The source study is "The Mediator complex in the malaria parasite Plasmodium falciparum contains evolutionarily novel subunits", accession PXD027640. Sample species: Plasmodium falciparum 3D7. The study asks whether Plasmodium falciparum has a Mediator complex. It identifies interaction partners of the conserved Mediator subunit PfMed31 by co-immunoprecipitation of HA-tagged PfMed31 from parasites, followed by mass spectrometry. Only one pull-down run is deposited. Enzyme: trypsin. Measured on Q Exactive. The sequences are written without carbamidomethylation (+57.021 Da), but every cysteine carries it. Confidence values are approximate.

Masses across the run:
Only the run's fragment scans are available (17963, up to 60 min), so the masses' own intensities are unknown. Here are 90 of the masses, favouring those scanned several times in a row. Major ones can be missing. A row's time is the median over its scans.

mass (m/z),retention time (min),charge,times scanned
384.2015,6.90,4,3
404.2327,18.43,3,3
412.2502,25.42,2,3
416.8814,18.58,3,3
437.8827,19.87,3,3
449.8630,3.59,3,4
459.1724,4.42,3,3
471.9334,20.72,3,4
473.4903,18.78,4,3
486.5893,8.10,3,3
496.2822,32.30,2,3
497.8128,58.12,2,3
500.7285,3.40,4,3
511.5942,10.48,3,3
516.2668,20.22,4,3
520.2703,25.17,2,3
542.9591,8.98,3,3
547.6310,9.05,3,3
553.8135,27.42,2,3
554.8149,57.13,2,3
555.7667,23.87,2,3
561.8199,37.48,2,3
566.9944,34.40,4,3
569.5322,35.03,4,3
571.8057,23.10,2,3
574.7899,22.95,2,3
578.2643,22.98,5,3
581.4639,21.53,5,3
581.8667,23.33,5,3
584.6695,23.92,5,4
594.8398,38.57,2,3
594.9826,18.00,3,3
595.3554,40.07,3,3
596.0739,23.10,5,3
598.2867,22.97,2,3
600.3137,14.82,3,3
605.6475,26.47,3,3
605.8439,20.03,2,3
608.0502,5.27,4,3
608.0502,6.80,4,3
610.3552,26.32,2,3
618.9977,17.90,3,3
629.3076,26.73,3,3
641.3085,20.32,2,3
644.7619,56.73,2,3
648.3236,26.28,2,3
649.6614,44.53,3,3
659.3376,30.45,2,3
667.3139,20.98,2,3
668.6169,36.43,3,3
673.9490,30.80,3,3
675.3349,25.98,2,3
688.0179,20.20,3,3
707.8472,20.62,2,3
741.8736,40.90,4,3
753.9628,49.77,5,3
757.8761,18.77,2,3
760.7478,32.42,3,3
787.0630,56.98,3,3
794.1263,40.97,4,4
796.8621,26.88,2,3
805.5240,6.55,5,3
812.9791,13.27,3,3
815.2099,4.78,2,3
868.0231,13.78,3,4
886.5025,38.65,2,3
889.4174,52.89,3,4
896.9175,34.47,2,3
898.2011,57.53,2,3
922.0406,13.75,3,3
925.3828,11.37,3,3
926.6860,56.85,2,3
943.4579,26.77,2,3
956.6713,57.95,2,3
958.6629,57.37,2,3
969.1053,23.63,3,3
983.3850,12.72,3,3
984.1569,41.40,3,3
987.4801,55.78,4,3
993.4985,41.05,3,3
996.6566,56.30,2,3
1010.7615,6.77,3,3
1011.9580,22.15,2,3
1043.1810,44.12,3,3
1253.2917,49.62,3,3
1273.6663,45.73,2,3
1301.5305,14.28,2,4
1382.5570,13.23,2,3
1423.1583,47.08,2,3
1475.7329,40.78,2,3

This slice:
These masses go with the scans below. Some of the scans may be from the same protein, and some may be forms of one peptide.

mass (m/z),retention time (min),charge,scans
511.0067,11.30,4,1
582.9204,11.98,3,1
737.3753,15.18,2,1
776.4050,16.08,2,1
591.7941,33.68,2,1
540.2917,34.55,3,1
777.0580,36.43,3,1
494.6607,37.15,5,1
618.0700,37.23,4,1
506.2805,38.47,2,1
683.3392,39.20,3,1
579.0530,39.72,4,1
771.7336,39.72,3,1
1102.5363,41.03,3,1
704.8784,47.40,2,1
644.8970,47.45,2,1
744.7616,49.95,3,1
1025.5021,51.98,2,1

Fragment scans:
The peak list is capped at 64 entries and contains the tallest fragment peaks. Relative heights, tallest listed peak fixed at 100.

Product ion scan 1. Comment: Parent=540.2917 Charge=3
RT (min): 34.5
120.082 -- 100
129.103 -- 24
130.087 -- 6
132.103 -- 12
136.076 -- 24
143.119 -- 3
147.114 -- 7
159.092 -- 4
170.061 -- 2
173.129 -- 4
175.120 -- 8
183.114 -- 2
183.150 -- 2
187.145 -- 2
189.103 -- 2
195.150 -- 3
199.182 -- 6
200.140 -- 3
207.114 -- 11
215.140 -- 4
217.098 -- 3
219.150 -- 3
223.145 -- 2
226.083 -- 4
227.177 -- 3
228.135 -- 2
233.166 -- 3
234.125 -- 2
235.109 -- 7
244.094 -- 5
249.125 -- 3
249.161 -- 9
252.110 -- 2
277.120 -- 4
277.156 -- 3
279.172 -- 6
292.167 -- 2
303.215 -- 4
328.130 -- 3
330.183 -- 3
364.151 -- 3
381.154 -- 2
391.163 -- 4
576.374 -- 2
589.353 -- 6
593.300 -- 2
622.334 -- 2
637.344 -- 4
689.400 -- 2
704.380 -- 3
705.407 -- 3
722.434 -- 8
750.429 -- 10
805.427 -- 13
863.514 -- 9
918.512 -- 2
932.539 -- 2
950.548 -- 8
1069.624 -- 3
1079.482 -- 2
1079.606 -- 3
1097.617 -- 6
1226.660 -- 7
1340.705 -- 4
What it could be: {"KKENHIISFENFI": "very strong"}
Source protein: RNA methyltransferase, putative (PF3D7_1030700, Q8IJ98)
Ion assignments:
ion	m/z
y1 +I	132.103
y2 +F	279.172
b2^2 +KK	129.103
b5 +ENH	637.344
b6 +I	750.429
b7 +I	863.514
b8 +S	950.548
b9 +F	1097.617
b10 +E	1226.660
b11 +N	1340.705
b8-H2O	932.539
b9-H2O	1079.606
a6	722.434
a9	1069.624
internal II-CO	199.182
internal SF-CO	207.114
internal SF-H2O	217.098
internal EN-H2O	226.083
internal II	227.177
internal SF	235.109
internal EN	244.094
internal FE-CO	249.125
internal NH	252.110
internal FE	277.120
internal SFE	364.151
internal ENH	381.154
internal FEN	391.163
immonium F	120.082

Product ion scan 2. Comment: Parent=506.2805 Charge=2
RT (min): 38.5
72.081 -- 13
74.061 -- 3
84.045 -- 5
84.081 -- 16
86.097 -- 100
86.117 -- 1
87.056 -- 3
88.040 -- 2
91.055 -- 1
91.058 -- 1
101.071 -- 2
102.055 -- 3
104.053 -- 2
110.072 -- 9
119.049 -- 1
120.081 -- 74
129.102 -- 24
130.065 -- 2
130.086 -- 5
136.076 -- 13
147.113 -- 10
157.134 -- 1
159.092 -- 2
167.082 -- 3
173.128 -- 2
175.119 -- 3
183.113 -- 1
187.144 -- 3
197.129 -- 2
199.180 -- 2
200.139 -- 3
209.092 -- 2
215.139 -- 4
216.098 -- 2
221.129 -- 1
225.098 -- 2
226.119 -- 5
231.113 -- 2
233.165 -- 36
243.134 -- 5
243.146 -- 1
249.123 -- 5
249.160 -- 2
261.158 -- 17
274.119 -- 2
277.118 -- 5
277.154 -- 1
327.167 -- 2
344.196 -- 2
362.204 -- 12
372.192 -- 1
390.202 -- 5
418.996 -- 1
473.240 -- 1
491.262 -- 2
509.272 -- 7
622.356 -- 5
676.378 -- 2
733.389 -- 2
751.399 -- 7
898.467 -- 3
What it could be: {"LFELFTNK": "very strong"}
Source protein: Signal recognition particle receptor subunit beta (PF3D7_1246800, Q8I4W4)
Ion assignments:
ion	m/z
y1 +K	147.113
y3 +TN	362.204
y4 +F	509.272
y5 +L	622.356
y7 +FE	898.467
b2 +LF	261.158
b3 +E	390.202
b6 +LFT	751.399
y1-H2O	129.102
y1-NH3	130.086
y2-H2O	243.146
y3-H2O	344.196
y4-H2O	491.262
b3-H2O	372.192
b6-H2O	733.389
a2	233.165
internal EL-CO	215.139
internal TN	216.098
internal FT-CO	221.129
internal FT-H2O	231.113
internal EL	243.134
internal FT	249.123
internal FE	277.118
immonium T	74.061
immonium E-H2O	84.045
immonium K-NH3	84.081
immonium L/I	86.097
immonium N	87.056
immonium E	102.055
immonium F	120.081

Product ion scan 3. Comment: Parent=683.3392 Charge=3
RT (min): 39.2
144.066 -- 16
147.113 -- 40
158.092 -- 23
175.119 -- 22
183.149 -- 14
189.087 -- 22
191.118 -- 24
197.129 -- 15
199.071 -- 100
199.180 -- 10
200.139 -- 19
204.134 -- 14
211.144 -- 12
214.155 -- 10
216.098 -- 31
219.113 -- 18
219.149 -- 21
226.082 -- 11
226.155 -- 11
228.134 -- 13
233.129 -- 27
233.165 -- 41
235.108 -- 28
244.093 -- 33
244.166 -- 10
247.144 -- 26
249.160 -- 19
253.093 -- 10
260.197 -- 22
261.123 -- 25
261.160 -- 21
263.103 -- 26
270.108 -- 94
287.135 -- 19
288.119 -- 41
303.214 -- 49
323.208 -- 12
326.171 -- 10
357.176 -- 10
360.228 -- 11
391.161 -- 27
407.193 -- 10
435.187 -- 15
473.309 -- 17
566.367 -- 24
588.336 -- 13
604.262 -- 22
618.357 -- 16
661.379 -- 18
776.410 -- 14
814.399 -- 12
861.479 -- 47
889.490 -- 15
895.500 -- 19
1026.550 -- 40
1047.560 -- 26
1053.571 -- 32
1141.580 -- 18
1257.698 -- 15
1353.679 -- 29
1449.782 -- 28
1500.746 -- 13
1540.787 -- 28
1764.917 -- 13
What it could be: {"DTAFLFGNEGTGIHDNVLK": "very strong"}
Source protein: RNA methyltransferase, putative (PF3D7_1030700, Q8IJ98)
Ion assignments:
ion	m/z
y1 +K	147.113
y2 +L	260.197
y4 +NV	473.309
y5 +D	588.336
y8 +GIH	895.500
y10 +GT	1053.571
y13 +GNE	1353.679
y14 +F	1500.746
b3 +DTA	288.119
b4 +F	435.187
b2-H2O	199.071
b3-H2O	270.108
a2	189.087
a4	407.193
internal GTG	216.098

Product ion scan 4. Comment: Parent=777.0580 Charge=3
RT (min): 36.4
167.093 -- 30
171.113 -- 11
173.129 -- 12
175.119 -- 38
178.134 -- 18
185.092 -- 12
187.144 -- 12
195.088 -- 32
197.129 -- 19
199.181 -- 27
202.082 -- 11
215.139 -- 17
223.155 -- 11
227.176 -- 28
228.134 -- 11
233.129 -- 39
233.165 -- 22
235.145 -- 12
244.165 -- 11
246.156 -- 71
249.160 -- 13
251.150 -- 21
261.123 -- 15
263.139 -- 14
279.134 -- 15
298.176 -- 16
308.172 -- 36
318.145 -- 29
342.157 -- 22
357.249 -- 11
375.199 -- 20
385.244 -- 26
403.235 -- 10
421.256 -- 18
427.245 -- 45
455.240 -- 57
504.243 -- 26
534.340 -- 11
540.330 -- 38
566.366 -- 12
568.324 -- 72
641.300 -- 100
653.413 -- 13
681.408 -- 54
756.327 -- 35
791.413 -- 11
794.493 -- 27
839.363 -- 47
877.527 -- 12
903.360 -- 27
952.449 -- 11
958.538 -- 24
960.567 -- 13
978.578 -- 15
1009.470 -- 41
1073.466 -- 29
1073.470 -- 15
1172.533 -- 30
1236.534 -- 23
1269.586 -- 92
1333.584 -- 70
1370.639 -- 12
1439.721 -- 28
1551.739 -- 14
What it could be: {"LFGHLILTTPYGIM(ox)DHEEAR": "very strong"}
Source protein: 40S ribosomal protein S15A, putative (PF3D7_0316800, O77395)
Ion assignments:
ion	m/z
y1 +R	175.119
y2 +A	246.156
y3 +E	375.199
y4 +E	504.243
y5 +H	641.300
y6 +D	756.327
y7 +M(ox)	903.360
y9 +GI	1073.470
y10 +Y	1236.534
y11 +P	1333.584
b4	455.240
b5 +L	568.324
b6 +I	681.408
b7 +L	794.493
y7-CH4SO	839.363
y8-CH4SO	952.449
y9-CH4SO	1009.470
y10-CH4SO	1172.533
y11-CH4SO	1269.586
y12-CH4SO	1370.639
b8-H2O	877.527
b9-H2O	978.578
a2	233.165
a4	427.245
a5	540.330
a6	653.413
internal GHL	308.172
internal PYG	318.145
internal FGH	342.157
internal GHLI	421.256

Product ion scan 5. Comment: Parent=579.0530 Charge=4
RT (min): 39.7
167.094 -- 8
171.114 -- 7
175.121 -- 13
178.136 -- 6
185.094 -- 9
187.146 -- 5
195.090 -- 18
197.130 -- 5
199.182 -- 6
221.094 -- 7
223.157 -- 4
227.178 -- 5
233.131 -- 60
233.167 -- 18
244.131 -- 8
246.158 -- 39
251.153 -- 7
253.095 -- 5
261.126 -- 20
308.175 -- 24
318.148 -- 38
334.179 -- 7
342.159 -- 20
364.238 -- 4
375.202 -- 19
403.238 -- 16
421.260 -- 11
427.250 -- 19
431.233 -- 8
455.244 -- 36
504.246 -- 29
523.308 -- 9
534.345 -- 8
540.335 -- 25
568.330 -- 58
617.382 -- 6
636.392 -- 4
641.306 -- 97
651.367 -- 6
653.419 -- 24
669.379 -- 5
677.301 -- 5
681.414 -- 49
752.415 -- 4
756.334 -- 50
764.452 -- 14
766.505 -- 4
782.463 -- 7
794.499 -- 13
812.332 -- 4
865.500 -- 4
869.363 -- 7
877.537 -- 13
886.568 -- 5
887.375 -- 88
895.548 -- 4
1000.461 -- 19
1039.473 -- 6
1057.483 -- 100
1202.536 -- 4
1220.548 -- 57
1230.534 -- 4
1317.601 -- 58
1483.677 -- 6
Against scan 4, this peptide measures about 15.97 Da lighter. Recurring here: that scan's b6, b7, y1, y2, y3, y4, y5 and y6. Moved by the same mass: that scan's y7 to 887.375, y9 to 1057.483, y10 to 1220.548, y11 to 1317.601.
What it could be: {"LFGHLILTTPYGIMDHEEAR": "strong"}
Source protein: 40S ribosomal protein S15A, putative (PF3D7_0316800, O77395)
Ion assignments:
ion	m/z
y1 +R	175.121
y2 +A	246.158
y3 +E	375.202
y4 +E	504.246
y5 +H	641.306
y6 +D	756.334
y7 +M	887.375
y8 +I	1000.461
y9 +G	1057.483
y10 +Y	1220.548
y11 +P	1317.601
b4	455.244
b5 +L	568.330
b6 +I	681.414
b7 +L	794.499
b8 +T	895.548
y7-H2O	869.363
y9-H2O	1039.473
y10-H2O	1202.536
b8-H2O	877.537
a2	233.167
a4	427.250
a5	540.335
a6	653.419
a7	766.505
internal GH-CO	167.094
internal GI	171.114
internal GH	195.090
internal LI-CO	199.182
internal YG	221.094
internal HL-CO	223.157
internal LI	227.178
internal PY-CO	233.131
internal HL	251.153
internal DH	253.095
internal PY	261.126
internal GHL	308.175
internal PYG	318.148
internal YGI	334.179
internal FGH	342.159
internal HLI	364.238
internal GHLI	421.260
internal PYGI	431.233
internal PYGIMD	677.301

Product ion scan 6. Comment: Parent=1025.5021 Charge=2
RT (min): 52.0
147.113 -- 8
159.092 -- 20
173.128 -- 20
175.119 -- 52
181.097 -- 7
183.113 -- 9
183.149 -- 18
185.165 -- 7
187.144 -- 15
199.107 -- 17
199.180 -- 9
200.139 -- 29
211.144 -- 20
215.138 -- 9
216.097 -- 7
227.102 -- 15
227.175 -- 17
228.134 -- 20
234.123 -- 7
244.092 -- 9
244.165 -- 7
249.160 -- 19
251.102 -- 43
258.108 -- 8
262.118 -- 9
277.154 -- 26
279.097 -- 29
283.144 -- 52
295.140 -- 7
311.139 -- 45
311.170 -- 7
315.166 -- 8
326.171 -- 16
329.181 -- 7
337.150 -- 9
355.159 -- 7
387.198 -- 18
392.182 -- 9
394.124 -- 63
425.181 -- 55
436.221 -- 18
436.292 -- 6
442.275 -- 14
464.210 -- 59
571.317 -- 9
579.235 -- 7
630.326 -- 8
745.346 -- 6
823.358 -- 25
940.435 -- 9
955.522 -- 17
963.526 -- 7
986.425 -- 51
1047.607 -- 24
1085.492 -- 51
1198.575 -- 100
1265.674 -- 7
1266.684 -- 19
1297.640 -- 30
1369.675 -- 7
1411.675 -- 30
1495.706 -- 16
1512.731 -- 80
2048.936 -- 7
What it could be: {"YFNITNVIVYMIDSSDR": "very strong"}
Source protein: Signal recognition particle receptor subunit beta (PF3D7_1246800, Q8I4W4)
Ion assignments:
ion	m/z
y1 +R	175.119
y4 +SSD	464.210
y5 +D	579.235
y7 +MI	823.358
y8 +Y	986.425
y9 +V	1085.492
y10 +I	1198.575
y11 +V	1297.640
y12 +N	1411.675
y13 +T	1512.731
b2 +YF	311.139
b3 +N	425.181
y13-NH3	1495.706
a2	283.144
internal IT-CO	187.144
internal NI-CO	200.139
internal IT	215.138
internal TN	216.097
internal NI	228.134
internal FN-CO	234.123
internal FN	262.118
internal NIT-H2O	311.170
internal TNV	315.166
internal NIT	329.181

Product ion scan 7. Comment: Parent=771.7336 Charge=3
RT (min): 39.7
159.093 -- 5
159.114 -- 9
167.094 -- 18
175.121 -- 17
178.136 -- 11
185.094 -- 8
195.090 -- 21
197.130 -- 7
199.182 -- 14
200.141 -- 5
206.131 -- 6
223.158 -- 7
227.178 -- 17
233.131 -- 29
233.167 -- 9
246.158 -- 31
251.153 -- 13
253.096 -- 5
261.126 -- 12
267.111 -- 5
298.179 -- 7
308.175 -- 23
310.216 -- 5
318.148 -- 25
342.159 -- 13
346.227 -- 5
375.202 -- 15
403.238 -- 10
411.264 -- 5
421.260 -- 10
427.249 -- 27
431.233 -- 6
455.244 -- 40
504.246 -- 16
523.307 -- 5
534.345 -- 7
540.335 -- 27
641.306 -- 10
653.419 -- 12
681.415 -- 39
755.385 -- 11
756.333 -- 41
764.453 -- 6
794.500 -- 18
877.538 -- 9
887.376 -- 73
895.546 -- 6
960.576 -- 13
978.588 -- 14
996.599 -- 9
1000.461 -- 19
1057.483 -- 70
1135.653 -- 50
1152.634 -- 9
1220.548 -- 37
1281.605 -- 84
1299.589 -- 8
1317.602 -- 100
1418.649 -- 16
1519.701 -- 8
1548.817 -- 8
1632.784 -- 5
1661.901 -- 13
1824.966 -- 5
The same neutral mass as scan 5, at another charge and at about the same time. The peaks in common include that scan's y4, y5, y6, y7, y8, y9, y10 and y11.
What it could be: {"LFGHLILTTPYGIMDHEEAR": "strong"}
Source protein: 40S ribosomal protein S15A, putative (PF3D7_0316800, O77395)
Ion assignments:
ion	m/z
y1 +R	175.121
y2 +A	246.158
y3 +E	375.202
y4 +E	504.246
y5 +H	641.306
y6 +D	756.333
y7 +M	887.376
y8 +I	1000.461
y9 +G	1057.483
y10 +Y	1220.548
y11 +P	1317.602
y12 +T	1418.649
y13 +T	1519.701
y14 +L	1632.784
b4	455.244
b6 +LI	681.415
b7 +L	794.500
b8 +T	895.546
b9 +T	996.599
y11-H2O	1299.589
b8-H2O	877.538
b9-H2O	978.588
a2	233.167
a4	427.249
a6	653.419
internal GH-CO	167.094
internal GH	195.090
internal LI-CO	199.182
internal HL-CO	223.158
internal LI	227.178
internal PY-CO	233.131
internal HL	251.153
internal DH	253.096
internal PY	261.126
internal HE	267.111
internal GHL	308.175
internal PYG	318.148
internal FGH	342.159
internal GHLI	421.260
internal PYGI	431.233

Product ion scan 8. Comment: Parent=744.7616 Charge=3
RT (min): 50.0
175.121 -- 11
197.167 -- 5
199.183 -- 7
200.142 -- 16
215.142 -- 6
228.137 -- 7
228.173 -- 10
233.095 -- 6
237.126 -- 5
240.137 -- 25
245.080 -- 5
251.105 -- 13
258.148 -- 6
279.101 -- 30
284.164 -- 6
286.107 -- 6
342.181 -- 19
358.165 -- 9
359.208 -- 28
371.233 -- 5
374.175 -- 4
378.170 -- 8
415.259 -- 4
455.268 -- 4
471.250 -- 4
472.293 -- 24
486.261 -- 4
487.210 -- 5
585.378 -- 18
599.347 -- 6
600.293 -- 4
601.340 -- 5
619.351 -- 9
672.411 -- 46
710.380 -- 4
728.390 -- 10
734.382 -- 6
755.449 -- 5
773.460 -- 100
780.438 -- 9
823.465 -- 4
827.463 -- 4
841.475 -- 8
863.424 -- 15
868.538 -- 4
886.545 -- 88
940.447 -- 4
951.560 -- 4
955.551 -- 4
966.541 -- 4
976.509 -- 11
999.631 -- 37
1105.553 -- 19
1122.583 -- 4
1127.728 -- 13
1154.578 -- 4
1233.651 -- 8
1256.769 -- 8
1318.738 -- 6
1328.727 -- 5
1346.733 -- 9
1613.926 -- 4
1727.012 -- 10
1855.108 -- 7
What it could be: {"YDVKLDEIEKIITSILPSR": "strong"}
Source protein: 40S ribosomal protein S15A, putative (PF3D7_0316800, O77395)
Ion assignments:
ion	m/z
y1 +R	175.121
y3 +PS	359.208
y4 +L	472.293
y5 +I	585.378
y6 +S	672.411
y7 +T	773.460
y8 +I	886.545
y9 +I	999.631
y10 +K	1127.728
y11 +E	1256.769
y14 +DEI	1613.926
y15 +L	1727.012
y16 +K	1855.108
b2 +YD	279.101
b3 +V	378.170
b5 +KL	619.351
b6 +D	734.382
b7 +E	863.424
b8 +I	976.509
b9 +E	1105.553
b10 +K	1233.651
b11 +I	1346.733
y3-NH3	342.181
y4-NH3	455.268
y4-NH3^2	228.137
y7-H2O	755.449
y8-H2O	868.538
b5-H2O	601.340
b11-H2O	1328.727
a2	251.105
a11	1318.738
internal IT	215.142
internal VK	228.173
internal EK-H2O	240.137
internal DE	245.080
internal EK	258.148
internal LDE	358.165
internal IEK	371.233
internal IITS	415.259
internal LDEI	471.250
internal KLDE	486.261
internal DEIE	487.210

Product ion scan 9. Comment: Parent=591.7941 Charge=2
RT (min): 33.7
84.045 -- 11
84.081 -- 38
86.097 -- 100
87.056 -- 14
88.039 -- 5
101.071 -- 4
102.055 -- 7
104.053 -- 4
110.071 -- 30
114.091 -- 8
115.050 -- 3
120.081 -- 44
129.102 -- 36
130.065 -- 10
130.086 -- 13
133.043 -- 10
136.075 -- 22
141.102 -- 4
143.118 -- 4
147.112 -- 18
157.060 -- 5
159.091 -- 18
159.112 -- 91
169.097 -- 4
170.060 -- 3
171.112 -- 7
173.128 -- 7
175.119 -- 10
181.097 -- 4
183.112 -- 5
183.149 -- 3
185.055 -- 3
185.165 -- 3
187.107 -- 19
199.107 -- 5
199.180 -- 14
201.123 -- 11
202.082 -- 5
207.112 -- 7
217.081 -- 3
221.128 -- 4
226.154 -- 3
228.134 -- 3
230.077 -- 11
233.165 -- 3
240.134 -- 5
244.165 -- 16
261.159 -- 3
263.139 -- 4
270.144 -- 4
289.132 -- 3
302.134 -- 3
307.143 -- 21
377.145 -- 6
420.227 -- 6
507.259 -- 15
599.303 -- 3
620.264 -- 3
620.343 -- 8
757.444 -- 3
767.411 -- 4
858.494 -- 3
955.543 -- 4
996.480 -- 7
What it could be: {"SVDNFLSLCK": "very strong"}
Source protein: Peptidyl-prolyl cis-trans isomerase (PF3D7_0803000, Q8IAN0)
Ion assignments:
ion	m/z
y1 +K	147.112
y2 +C	307.143
y3 +L	420.227
y4 +S	507.259
y5 +L	620.343
y6 +F	767.411
y8 +DN	996.480
b2 +SV	187.107
b3 +D	302.134
y1-H2O	129.102
y1-NH3	130.086
y2-H2O	289.132
b2-H2O	169.097
a2	159.112
internal LS-CO	173.128
internal LS-H2O	183.112
internal LS	201.123
internal DN-CO	202.082
internal DN	230.077
internal FL-CO	233.165
internal FL	261.159
internal DNF	377.145
immonium K-NH3	84.081
immonium L/I	86.097
immonium N	87.056
immonium D	88.039
immonium F	120.081
immonium C(cam)	133.043

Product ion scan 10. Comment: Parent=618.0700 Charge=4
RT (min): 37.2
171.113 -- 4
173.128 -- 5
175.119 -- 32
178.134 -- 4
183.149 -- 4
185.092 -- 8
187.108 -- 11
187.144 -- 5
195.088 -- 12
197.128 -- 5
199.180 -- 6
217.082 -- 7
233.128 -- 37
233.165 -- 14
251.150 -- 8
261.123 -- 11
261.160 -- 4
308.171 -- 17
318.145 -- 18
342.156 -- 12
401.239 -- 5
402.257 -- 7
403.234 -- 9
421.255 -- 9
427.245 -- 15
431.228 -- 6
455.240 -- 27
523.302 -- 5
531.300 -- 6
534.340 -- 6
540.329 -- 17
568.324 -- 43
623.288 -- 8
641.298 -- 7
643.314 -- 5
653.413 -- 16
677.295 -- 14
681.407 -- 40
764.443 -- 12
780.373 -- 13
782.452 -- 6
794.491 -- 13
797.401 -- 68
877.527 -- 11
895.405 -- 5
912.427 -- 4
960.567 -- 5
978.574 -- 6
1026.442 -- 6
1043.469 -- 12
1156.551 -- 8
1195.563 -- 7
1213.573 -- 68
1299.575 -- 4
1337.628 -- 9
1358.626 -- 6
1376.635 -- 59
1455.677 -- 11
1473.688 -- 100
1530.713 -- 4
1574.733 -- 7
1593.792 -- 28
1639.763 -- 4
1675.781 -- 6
Relative to scan 5, the neutral mass is about 156.07 Da heavier. Recurring here: that scan's b4, b5, b6, b7 and y1. Shifted by that mass: that scan's y8 to 1156.551 (y9 here), y9 to 1213.573 (y10 here), y10 to 1376.635 (y11 here), y11 to 1473.688 (y12 here).
What it could be: {"LFGHLILTTPYGIMDHEEARR": "very strong"}
Source protein: 40S ribosomal protein S15A, putative (PF3D7_0316800, O77395)
Ion assignments:
ion	m/z
y1 +R	175.119
y3 +AR	402.257
y4 +E	531.300
y6 +HE	797.401
y7 +D	912.427
y8 +M	1043.469
y9 +I	1156.551
y10 +G	1213.573
y11 +Y	1376.635
y12 +P	1473.688
y13 +T	1574.733
y14 +T	1675.781
b2 +LF	261.160
b4 +GH	455.240
b5 +L	568.324
b6 +I	681.407
b7 +L	794.491
y5-NH3	643.314
y6-NH3	780.373
y7-NH3	895.405
y8-NH3	1026.442
y10-H2O	1195.563
y11-H2O	1358.626
y12-H2O	1455.677
b8-H2O	877.527
b9-H2O	978.574
a2	233.165
a4	427.245
a5	540.329
a6	653.413
internal GI	171.113
internal GH	195.088
internal PY-CO	233.128
internal HL	251.150
internal PY	261.123
internal GHL	308.171
internal PYG	318.145
internal FGH	342.156
internal GHLI	421.255
internal PYGI	431.228
internal PYGIMD	677.295

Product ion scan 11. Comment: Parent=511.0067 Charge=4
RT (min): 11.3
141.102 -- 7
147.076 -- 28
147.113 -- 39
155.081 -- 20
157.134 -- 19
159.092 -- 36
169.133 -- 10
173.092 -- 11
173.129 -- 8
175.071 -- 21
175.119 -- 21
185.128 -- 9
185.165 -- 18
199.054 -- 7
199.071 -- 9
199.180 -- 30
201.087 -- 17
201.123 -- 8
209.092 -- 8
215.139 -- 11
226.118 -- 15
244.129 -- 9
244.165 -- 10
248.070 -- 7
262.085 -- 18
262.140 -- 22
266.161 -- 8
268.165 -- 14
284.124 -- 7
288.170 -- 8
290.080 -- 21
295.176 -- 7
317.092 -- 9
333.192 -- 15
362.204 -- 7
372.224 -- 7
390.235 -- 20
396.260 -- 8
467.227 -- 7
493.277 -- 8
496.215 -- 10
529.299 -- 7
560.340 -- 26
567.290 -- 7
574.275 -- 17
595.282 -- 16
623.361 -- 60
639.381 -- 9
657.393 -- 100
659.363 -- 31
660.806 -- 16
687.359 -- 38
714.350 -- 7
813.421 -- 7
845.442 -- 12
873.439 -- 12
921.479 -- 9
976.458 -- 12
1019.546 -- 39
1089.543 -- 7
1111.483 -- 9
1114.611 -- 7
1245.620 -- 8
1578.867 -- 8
What it could be: {"SSCEINVHKDDVPGIKDK": "strong"}
Source protein: RNA-binding protein, putative (PF3D7_0605100, C6KSP9)
Ion assignments:
ion	m/z
y1 +K	147.113
y2 +D	262.140
y3 +K	390.235
y5 +GI	560.340
y6 +P	657.393
y10	1114.611
b2 +SS	175.071
y2-H2O	244.129
y3-H2O	372.224
y6-H2O	639.381
y15-NH3^2	845.442
b3-H2O	317.092
a2	147.076
internal PGI	268.165
internal PGIK	396.260
internal HKDD	496.215

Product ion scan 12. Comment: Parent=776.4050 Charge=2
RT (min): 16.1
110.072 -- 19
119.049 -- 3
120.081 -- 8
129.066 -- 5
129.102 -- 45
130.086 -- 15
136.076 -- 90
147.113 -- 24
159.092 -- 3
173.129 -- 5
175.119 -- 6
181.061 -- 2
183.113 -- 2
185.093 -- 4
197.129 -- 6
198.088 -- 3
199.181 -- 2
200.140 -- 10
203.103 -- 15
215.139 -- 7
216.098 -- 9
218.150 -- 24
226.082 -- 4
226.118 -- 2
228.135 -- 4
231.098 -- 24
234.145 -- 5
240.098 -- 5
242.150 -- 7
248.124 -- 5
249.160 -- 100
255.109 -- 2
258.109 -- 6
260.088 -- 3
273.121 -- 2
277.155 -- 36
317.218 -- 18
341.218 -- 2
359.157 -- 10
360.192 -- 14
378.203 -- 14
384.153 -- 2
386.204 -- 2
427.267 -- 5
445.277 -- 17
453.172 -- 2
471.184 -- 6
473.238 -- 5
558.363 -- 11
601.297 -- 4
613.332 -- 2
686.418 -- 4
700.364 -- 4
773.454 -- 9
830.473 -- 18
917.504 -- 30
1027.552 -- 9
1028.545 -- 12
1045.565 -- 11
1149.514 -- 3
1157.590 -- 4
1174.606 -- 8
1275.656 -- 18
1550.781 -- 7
What it could be: {"YITEQSGSQIQVAK": "very strong"}
Source protein: RNA-binding protein, putative (PF3D7_0605100, C6KSP9)
Ion assignments:
ion	m/z
y1 +K	147.113
y2 +A	218.150
y3 +V	317.218
y4 +Q	445.277
y5 +I	558.363
y6 +Q	686.418
y7 +S	773.454
y8 +G	830.473
y9 +S	917.504
y10 +Q	1045.565
y11 +E	1174.606
y12 +T	1275.656
b2 +YI	277.155
b3 +T	378.203
y1-H2O	129.102
y1-NH3	130.086
y2-H2O	200.140
y4-H2O	427.267
y10-H2O	1027.552
y10-NH3	1028.545
y11-NH3	1157.590
b3-H2O	360.192
a2	249.160
internal IT-H2O	197.129
internal QS-H2O	198.088
internal TE-CO	203.103
internal IT	215.139
internal QS	216.098
internal QV	228.135
internal TE	231.098
internal EQ-H2O	240.098
internal QI	242.150
internal QSG-H2O	255.109
internal EQ	258.109
internal QSG	273.121
internal IQV	341.218
internal TEQ	359.157
internal GSQI	386.204
immonium Y	136.076

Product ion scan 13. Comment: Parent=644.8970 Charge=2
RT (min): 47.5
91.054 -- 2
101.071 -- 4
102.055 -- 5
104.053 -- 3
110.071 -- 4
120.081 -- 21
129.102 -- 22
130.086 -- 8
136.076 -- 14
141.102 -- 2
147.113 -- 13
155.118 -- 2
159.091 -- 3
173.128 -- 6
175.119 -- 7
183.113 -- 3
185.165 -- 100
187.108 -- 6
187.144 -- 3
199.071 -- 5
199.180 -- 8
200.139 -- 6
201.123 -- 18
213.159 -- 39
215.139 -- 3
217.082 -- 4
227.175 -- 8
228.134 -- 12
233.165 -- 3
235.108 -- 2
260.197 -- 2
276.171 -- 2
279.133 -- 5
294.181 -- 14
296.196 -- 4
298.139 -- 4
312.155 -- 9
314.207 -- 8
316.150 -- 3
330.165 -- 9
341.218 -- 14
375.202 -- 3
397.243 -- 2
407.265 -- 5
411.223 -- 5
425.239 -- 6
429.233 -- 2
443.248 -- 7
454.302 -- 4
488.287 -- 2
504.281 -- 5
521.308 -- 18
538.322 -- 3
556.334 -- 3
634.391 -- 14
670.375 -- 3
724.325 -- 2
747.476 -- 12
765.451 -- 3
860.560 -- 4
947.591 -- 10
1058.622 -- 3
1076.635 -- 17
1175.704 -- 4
What it could be: {"IVESLLINLFK": "very strong"}
Source protein: Ribonuclease, putative (PF3D7_0615400, C6KSZ5)
Ion assignments:
ion	m/z
y1 +K	147.113
y2 +F	294.181
y3 +L	407.265
y4 +N	521.308
y5 +I	634.391
y6 +L	747.476
y7 +L	860.560
y8 +S	947.591
y9 +E	1076.635
y10 +V	1175.704
b2 +IV	213.159
b4 +ES	429.233
y1-H2O	129.102
y1-NH3	130.086
y2-H2O	276.171
y4-NH3	504.281
y9-H2O	1058.622
b4-H2O	411.223
a2	185.165
a3	314.207
internal SL-CO	173.128
internal SL-H2O	183.113
internal ES-H2O	199.071
internal LL-CO	199.180
internal IN-CO	200.139
internal SL	201.123
internal ES	217.082
internal LL	227.175
internal IN	228.134
internal VES-H2O	298.139
internal ESL-H2O	312.155
internal VES	316.150
internal ESL	330.165
internal LIN	341.218
internal NLF	375.202
internal ESLL	443.248
internal LLIN	454.302
internal INLF	488.287
immonium E	102.055
immonium F	120.081

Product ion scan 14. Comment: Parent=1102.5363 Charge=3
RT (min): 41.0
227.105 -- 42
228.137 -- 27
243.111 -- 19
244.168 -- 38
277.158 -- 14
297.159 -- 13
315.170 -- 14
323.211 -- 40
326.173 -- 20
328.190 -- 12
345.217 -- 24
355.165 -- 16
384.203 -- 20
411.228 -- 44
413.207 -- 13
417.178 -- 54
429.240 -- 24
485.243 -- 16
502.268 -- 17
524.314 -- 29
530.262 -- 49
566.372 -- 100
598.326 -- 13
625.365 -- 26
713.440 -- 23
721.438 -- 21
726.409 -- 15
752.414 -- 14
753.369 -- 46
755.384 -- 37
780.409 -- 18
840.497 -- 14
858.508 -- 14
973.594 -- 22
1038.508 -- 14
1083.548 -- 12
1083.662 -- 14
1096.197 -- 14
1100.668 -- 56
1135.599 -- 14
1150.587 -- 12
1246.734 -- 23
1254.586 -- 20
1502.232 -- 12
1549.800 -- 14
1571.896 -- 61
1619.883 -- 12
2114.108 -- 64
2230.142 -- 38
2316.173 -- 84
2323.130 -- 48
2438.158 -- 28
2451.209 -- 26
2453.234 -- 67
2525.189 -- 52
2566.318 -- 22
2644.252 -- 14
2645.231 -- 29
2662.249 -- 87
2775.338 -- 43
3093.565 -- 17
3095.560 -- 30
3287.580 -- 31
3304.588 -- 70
What it could be: no confident match

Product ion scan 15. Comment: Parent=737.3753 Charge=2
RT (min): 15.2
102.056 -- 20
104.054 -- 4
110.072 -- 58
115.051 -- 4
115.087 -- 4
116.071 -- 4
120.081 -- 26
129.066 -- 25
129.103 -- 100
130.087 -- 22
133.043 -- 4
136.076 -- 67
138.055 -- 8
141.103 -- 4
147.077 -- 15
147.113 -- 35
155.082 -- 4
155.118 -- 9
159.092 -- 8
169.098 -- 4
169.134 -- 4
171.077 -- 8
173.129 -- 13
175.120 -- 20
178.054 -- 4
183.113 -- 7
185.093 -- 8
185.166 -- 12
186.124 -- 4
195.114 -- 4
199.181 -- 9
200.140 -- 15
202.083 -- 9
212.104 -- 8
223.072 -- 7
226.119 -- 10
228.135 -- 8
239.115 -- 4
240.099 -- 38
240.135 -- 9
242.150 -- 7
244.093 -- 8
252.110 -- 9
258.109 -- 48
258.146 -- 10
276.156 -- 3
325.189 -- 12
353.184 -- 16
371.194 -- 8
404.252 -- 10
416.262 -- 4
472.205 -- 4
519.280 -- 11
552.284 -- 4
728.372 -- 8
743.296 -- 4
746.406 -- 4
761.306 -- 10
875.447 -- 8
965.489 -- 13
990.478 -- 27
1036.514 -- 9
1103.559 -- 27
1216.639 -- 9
What it could be: {"EQILDENIDKEK": "very strong"}
Source protein: Ribonuclease, putative (PF3D7_0615400, C6KSZ5)
Ion assignments:
ion	m/z
y1 +K	147.113
y2 +E	276.156
y3 +K	404.252
y4 +D	519.280
y6 +NI	746.406
y7 +E	875.447
y8 +D	990.478
y9 +L	1103.559
y9^2	552.284
y10 +I	1216.639
b2 +EQ	258.109
b3 +I	371.194
y1-H2O	129.103
y1-NH3	130.087
y2-H2O	258.146
b2-H2O	240.099
b3-H2O	353.184
a1	102.056
precursor-H2O^2	728.372
internal LDEN	472.205

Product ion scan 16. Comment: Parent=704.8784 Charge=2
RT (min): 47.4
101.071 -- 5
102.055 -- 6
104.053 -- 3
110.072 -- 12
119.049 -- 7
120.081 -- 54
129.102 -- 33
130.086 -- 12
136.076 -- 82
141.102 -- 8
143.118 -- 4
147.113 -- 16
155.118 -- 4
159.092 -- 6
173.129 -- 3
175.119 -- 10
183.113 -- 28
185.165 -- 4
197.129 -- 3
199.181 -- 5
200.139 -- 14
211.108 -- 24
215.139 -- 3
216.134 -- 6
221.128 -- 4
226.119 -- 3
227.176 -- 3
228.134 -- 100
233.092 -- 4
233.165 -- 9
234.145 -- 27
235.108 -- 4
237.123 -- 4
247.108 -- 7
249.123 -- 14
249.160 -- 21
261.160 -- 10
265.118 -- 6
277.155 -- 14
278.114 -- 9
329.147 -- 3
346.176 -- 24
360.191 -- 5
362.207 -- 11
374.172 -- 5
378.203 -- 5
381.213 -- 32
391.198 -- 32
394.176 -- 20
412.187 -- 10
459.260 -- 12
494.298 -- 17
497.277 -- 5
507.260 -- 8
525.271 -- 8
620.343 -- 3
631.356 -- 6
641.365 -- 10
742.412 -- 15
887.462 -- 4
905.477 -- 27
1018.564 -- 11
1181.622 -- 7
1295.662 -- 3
What it could be: {"INYLYTFLFSK": "very strong"}
Source protein: ATP-dependent RNA helicase (PF3D7_1418900, C6S3H8)
Ion assignments:
ion	m/z
y1 +K	147.113
y2 +S	234.145
y3 +F	381.213
y4 +L	494.298
y5 +F	641.365
y6 +T	742.412
y7 +Y	905.477
y8 +L	1018.564
y9 +Y	1181.622
y10 +N	1295.662
b2 +IN	228.134
b3 +Y	391.198
y1-H2O	129.102
y1-NH3	130.086
y2-H2O	216.134
y7-H2O	887.462
b2-NH3	211.108
b3-NH3	374.172
a2	200.139
internal TF-CO	221.128
internal FL-CO	233.165
internal FS	235.108
internal YT-CO	237.123
internal YT-H2O	247.108
internal TF	249.123
internal YL-CO	249.160
internal FL	261.160
internal YT	265.118
internal YL	277.155
internal NY	278.114
internal LYT-H2O	360.191
internal TFL	362.207
internal LYT	378.203
internal YTF-H2O	394.176
internal YTF	412.187
internal LYTF	525.271
immonium F	120.081
immonium Y	136.076

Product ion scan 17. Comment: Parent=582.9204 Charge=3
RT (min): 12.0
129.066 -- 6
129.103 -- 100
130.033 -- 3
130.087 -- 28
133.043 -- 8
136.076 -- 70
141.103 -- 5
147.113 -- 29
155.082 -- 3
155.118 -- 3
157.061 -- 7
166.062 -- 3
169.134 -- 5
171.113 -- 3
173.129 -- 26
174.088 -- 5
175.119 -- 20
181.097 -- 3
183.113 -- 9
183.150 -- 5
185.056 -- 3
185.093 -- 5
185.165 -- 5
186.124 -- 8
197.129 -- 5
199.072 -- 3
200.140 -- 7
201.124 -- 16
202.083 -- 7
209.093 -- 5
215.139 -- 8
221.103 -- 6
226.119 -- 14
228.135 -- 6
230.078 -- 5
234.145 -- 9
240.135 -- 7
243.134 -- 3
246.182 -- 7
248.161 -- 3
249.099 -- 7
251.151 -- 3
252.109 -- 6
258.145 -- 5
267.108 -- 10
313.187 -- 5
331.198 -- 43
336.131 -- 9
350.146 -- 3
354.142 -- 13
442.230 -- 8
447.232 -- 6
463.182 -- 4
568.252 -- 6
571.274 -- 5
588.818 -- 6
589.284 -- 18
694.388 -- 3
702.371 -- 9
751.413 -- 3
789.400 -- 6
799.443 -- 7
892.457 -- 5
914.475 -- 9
What it could be: {"EHSPYDDNSLEEPSK": "very strong"}
Source protein: Ribonuclease, putative (PF3D7_0615400, C6KSZ5)
Ion assignments:
ion	m/z
y1 +K	147.113
y2 +S	234.145
y3 +P	331.198
y5 +EE	589.284
y6 +L	702.371
y7 +S	789.400
b2 +EH	267.108
b3 +S	354.142
y1-H2O	129.103
y1-NH3	130.087
y3-H2O	313.187
y4-H2O	442.230
y5-H2O	571.274
b2-H2O	249.099
b3-H2O	336.131
internal SL-CO	173.129
internal NS-CO	174.088
internal SL-H2O	183.113
internal SP	185.093
internal SL	201.124
internal NS	202.083
internal LE-CO	215.139
internal DN	230.078
internal LE	243.134
internal SPYD	463.182
immonium Y	136.076

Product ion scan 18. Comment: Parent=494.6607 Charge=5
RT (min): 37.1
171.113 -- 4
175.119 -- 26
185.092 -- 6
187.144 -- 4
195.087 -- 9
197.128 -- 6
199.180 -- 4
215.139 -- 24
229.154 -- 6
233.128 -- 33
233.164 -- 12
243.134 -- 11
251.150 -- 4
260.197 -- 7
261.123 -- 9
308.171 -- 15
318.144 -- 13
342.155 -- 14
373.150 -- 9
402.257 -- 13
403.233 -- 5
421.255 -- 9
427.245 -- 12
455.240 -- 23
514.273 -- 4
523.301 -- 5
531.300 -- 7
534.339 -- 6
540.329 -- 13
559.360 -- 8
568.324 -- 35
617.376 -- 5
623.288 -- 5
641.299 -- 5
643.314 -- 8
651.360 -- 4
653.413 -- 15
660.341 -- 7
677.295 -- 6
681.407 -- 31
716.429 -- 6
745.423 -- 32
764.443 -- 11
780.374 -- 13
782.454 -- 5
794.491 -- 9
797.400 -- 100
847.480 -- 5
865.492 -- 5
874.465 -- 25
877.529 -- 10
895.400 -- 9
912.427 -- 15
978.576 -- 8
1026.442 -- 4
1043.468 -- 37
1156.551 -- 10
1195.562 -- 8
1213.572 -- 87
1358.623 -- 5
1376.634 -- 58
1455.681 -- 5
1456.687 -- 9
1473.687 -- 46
Same neutral mass as scan 10, at another charge and at about the same time. Recurring here: that scan's y4, y6, y7, y8, y9, y10, y11 and y12.
What it could be: {"LFGHLILTTPYGIMDHEEARR": "very strong"}
Source protein: 40S ribosomal protein S15A, putative (PF3D7_0316800, O77395)
Ion assignments:
ion	m/z
y1 +R	175.119
y3 +AR	402.257
y4 +E	531.300
y5 +E	660.341
y6 +H	797.400
y7 +D	912.427
y8 +M	1043.468
y9 +I	1156.551
y10 +G	1213.572
y11 +Y	1376.634
y12 +P	1473.687
b4	455.240
b5 +L	568.324
b6 +I	681.407
b7 +L	794.491
y4-NH3	514.273
y5-NH3	643.314
y6-NH3	780.374
y7-NH3	895.400
y8-NH3	1026.442
y10-H2O	1195.562
y11-H2O	1358.623
y12-H2O	1455.681
b8-H2O	877.529
b9-H2O	978.576
a2	233.164
a4	427.245
a5	540.329
a6	653.413
internal GI	171.113
internal LT-CO	187.144
internal GH	195.087
internal LT-H2O	197.128
internal LT	215.139
internal PY-CO	233.128
internal HL	251.150
internal PY	261.123
internal GHL	308.171
internal PYG	318.144
internal FGH	342.155
internal GHLI	421.255
internal PYGIMD	677.295
y12-H2O 13C	1456.687

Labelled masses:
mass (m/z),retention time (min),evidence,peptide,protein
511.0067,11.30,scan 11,SSCEINVHKDDVPGIKDK,"RNA-binding protein, putative (C6KSP9)"
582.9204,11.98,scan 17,EHSPYDDNSLEEPSK,"Ribonuclease, putative (C6KSZ5)"
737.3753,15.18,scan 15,EQILDENIDKEK,"Ribonuclease, putative (C6KSZ5)"
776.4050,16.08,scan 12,YITEQSGSQIQVAK,"RNA-binding protein, putative (C6KSP9)"
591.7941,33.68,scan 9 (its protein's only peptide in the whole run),SVDNFLSLCK,Peptidyl-prolyl cis-trans isomerase (Q8IAN0) (rests on one peptide)
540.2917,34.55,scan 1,KKENHIISFENFI,"RNA methyltransferase, putative (Q8IJ98)"
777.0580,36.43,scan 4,LFGHLILTTPYGIM(ox)DHEEAR,"40S ribosomal protein S15A, putative (O77395)"
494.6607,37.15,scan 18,LFGHLILTTPYGIMDHEEARR,"40S ribosomal protein S15A, putative (O77395)"
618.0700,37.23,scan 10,LFGHLILTTPYGIMDHEEARR,"40S ribosomal protein S15A, putative (O77395)"
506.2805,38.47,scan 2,LFELFTNK,Signal recognition particle receptor subunit beta (Q8I4W4)
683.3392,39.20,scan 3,DTAFLFGNEGTGIHDNVLK,"RNA methyltransferase, putative (Q8IJ98)"
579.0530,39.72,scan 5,LFGHLILTTPYGIMDHEEAR,"40S ribosomal protein S15A, putative (O77395)"
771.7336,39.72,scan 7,LFGHLILTTPYGIMDHEEAR,"40S ribosomal protein S15A, putative (O77395)"
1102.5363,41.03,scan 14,unlabelled,-
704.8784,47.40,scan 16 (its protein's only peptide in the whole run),INYLYTFLFSK,ATP-dependent RNA helicase (C6S3H8) (rests on one peptide)
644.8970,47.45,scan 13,IVESLLINLFK,"Ribonuclease, putative (C6KSZ5)"
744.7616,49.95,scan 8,YDVKLDEIEKIITSILPSR,"40S ribosomal protein S15A, putative (O77395)"
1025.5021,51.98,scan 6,YFNITNVIVYMIDSSDR,Signal recognition particle receptor subunit beta (Q8I4W4)

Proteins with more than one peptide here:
- Scans 1 and 3: 2 peptides of RNA methyltransferase, putative (PF3D7_1030700, Q8IJ98). These scans cover residues 146-164 and 245-257 of its 257 residues.
- Scans 2 and 6: 2 peptides of Signal recognition particle receptor subunit beta (PF3D7_1246800, Q8I4W4). These scans cover residues 131-147 and 157-164 of its 261 residues.
- Scans 4, 5, 7, 8, 10 and 18: 3 peptides of 40S ribosomal protein S15A, putative (PF3D7_0316800, O77395). These scans cover residues 79-118 of its 130 residues.
- Scans 11 and 12: 2 peptides of RNA-binding protein, putative (PF3D7_0605100, C6KSP9). These scans cover residues 173-190 and 486-499 of its 755 residues.
- Scans 13, 15 and 17: 3 peptides of Ribonuclease, putative (PF3D7_0615400, C6KSZ5). These scans cover residues 291-301, 883-897 and 1014-1025 of its 2729 residues.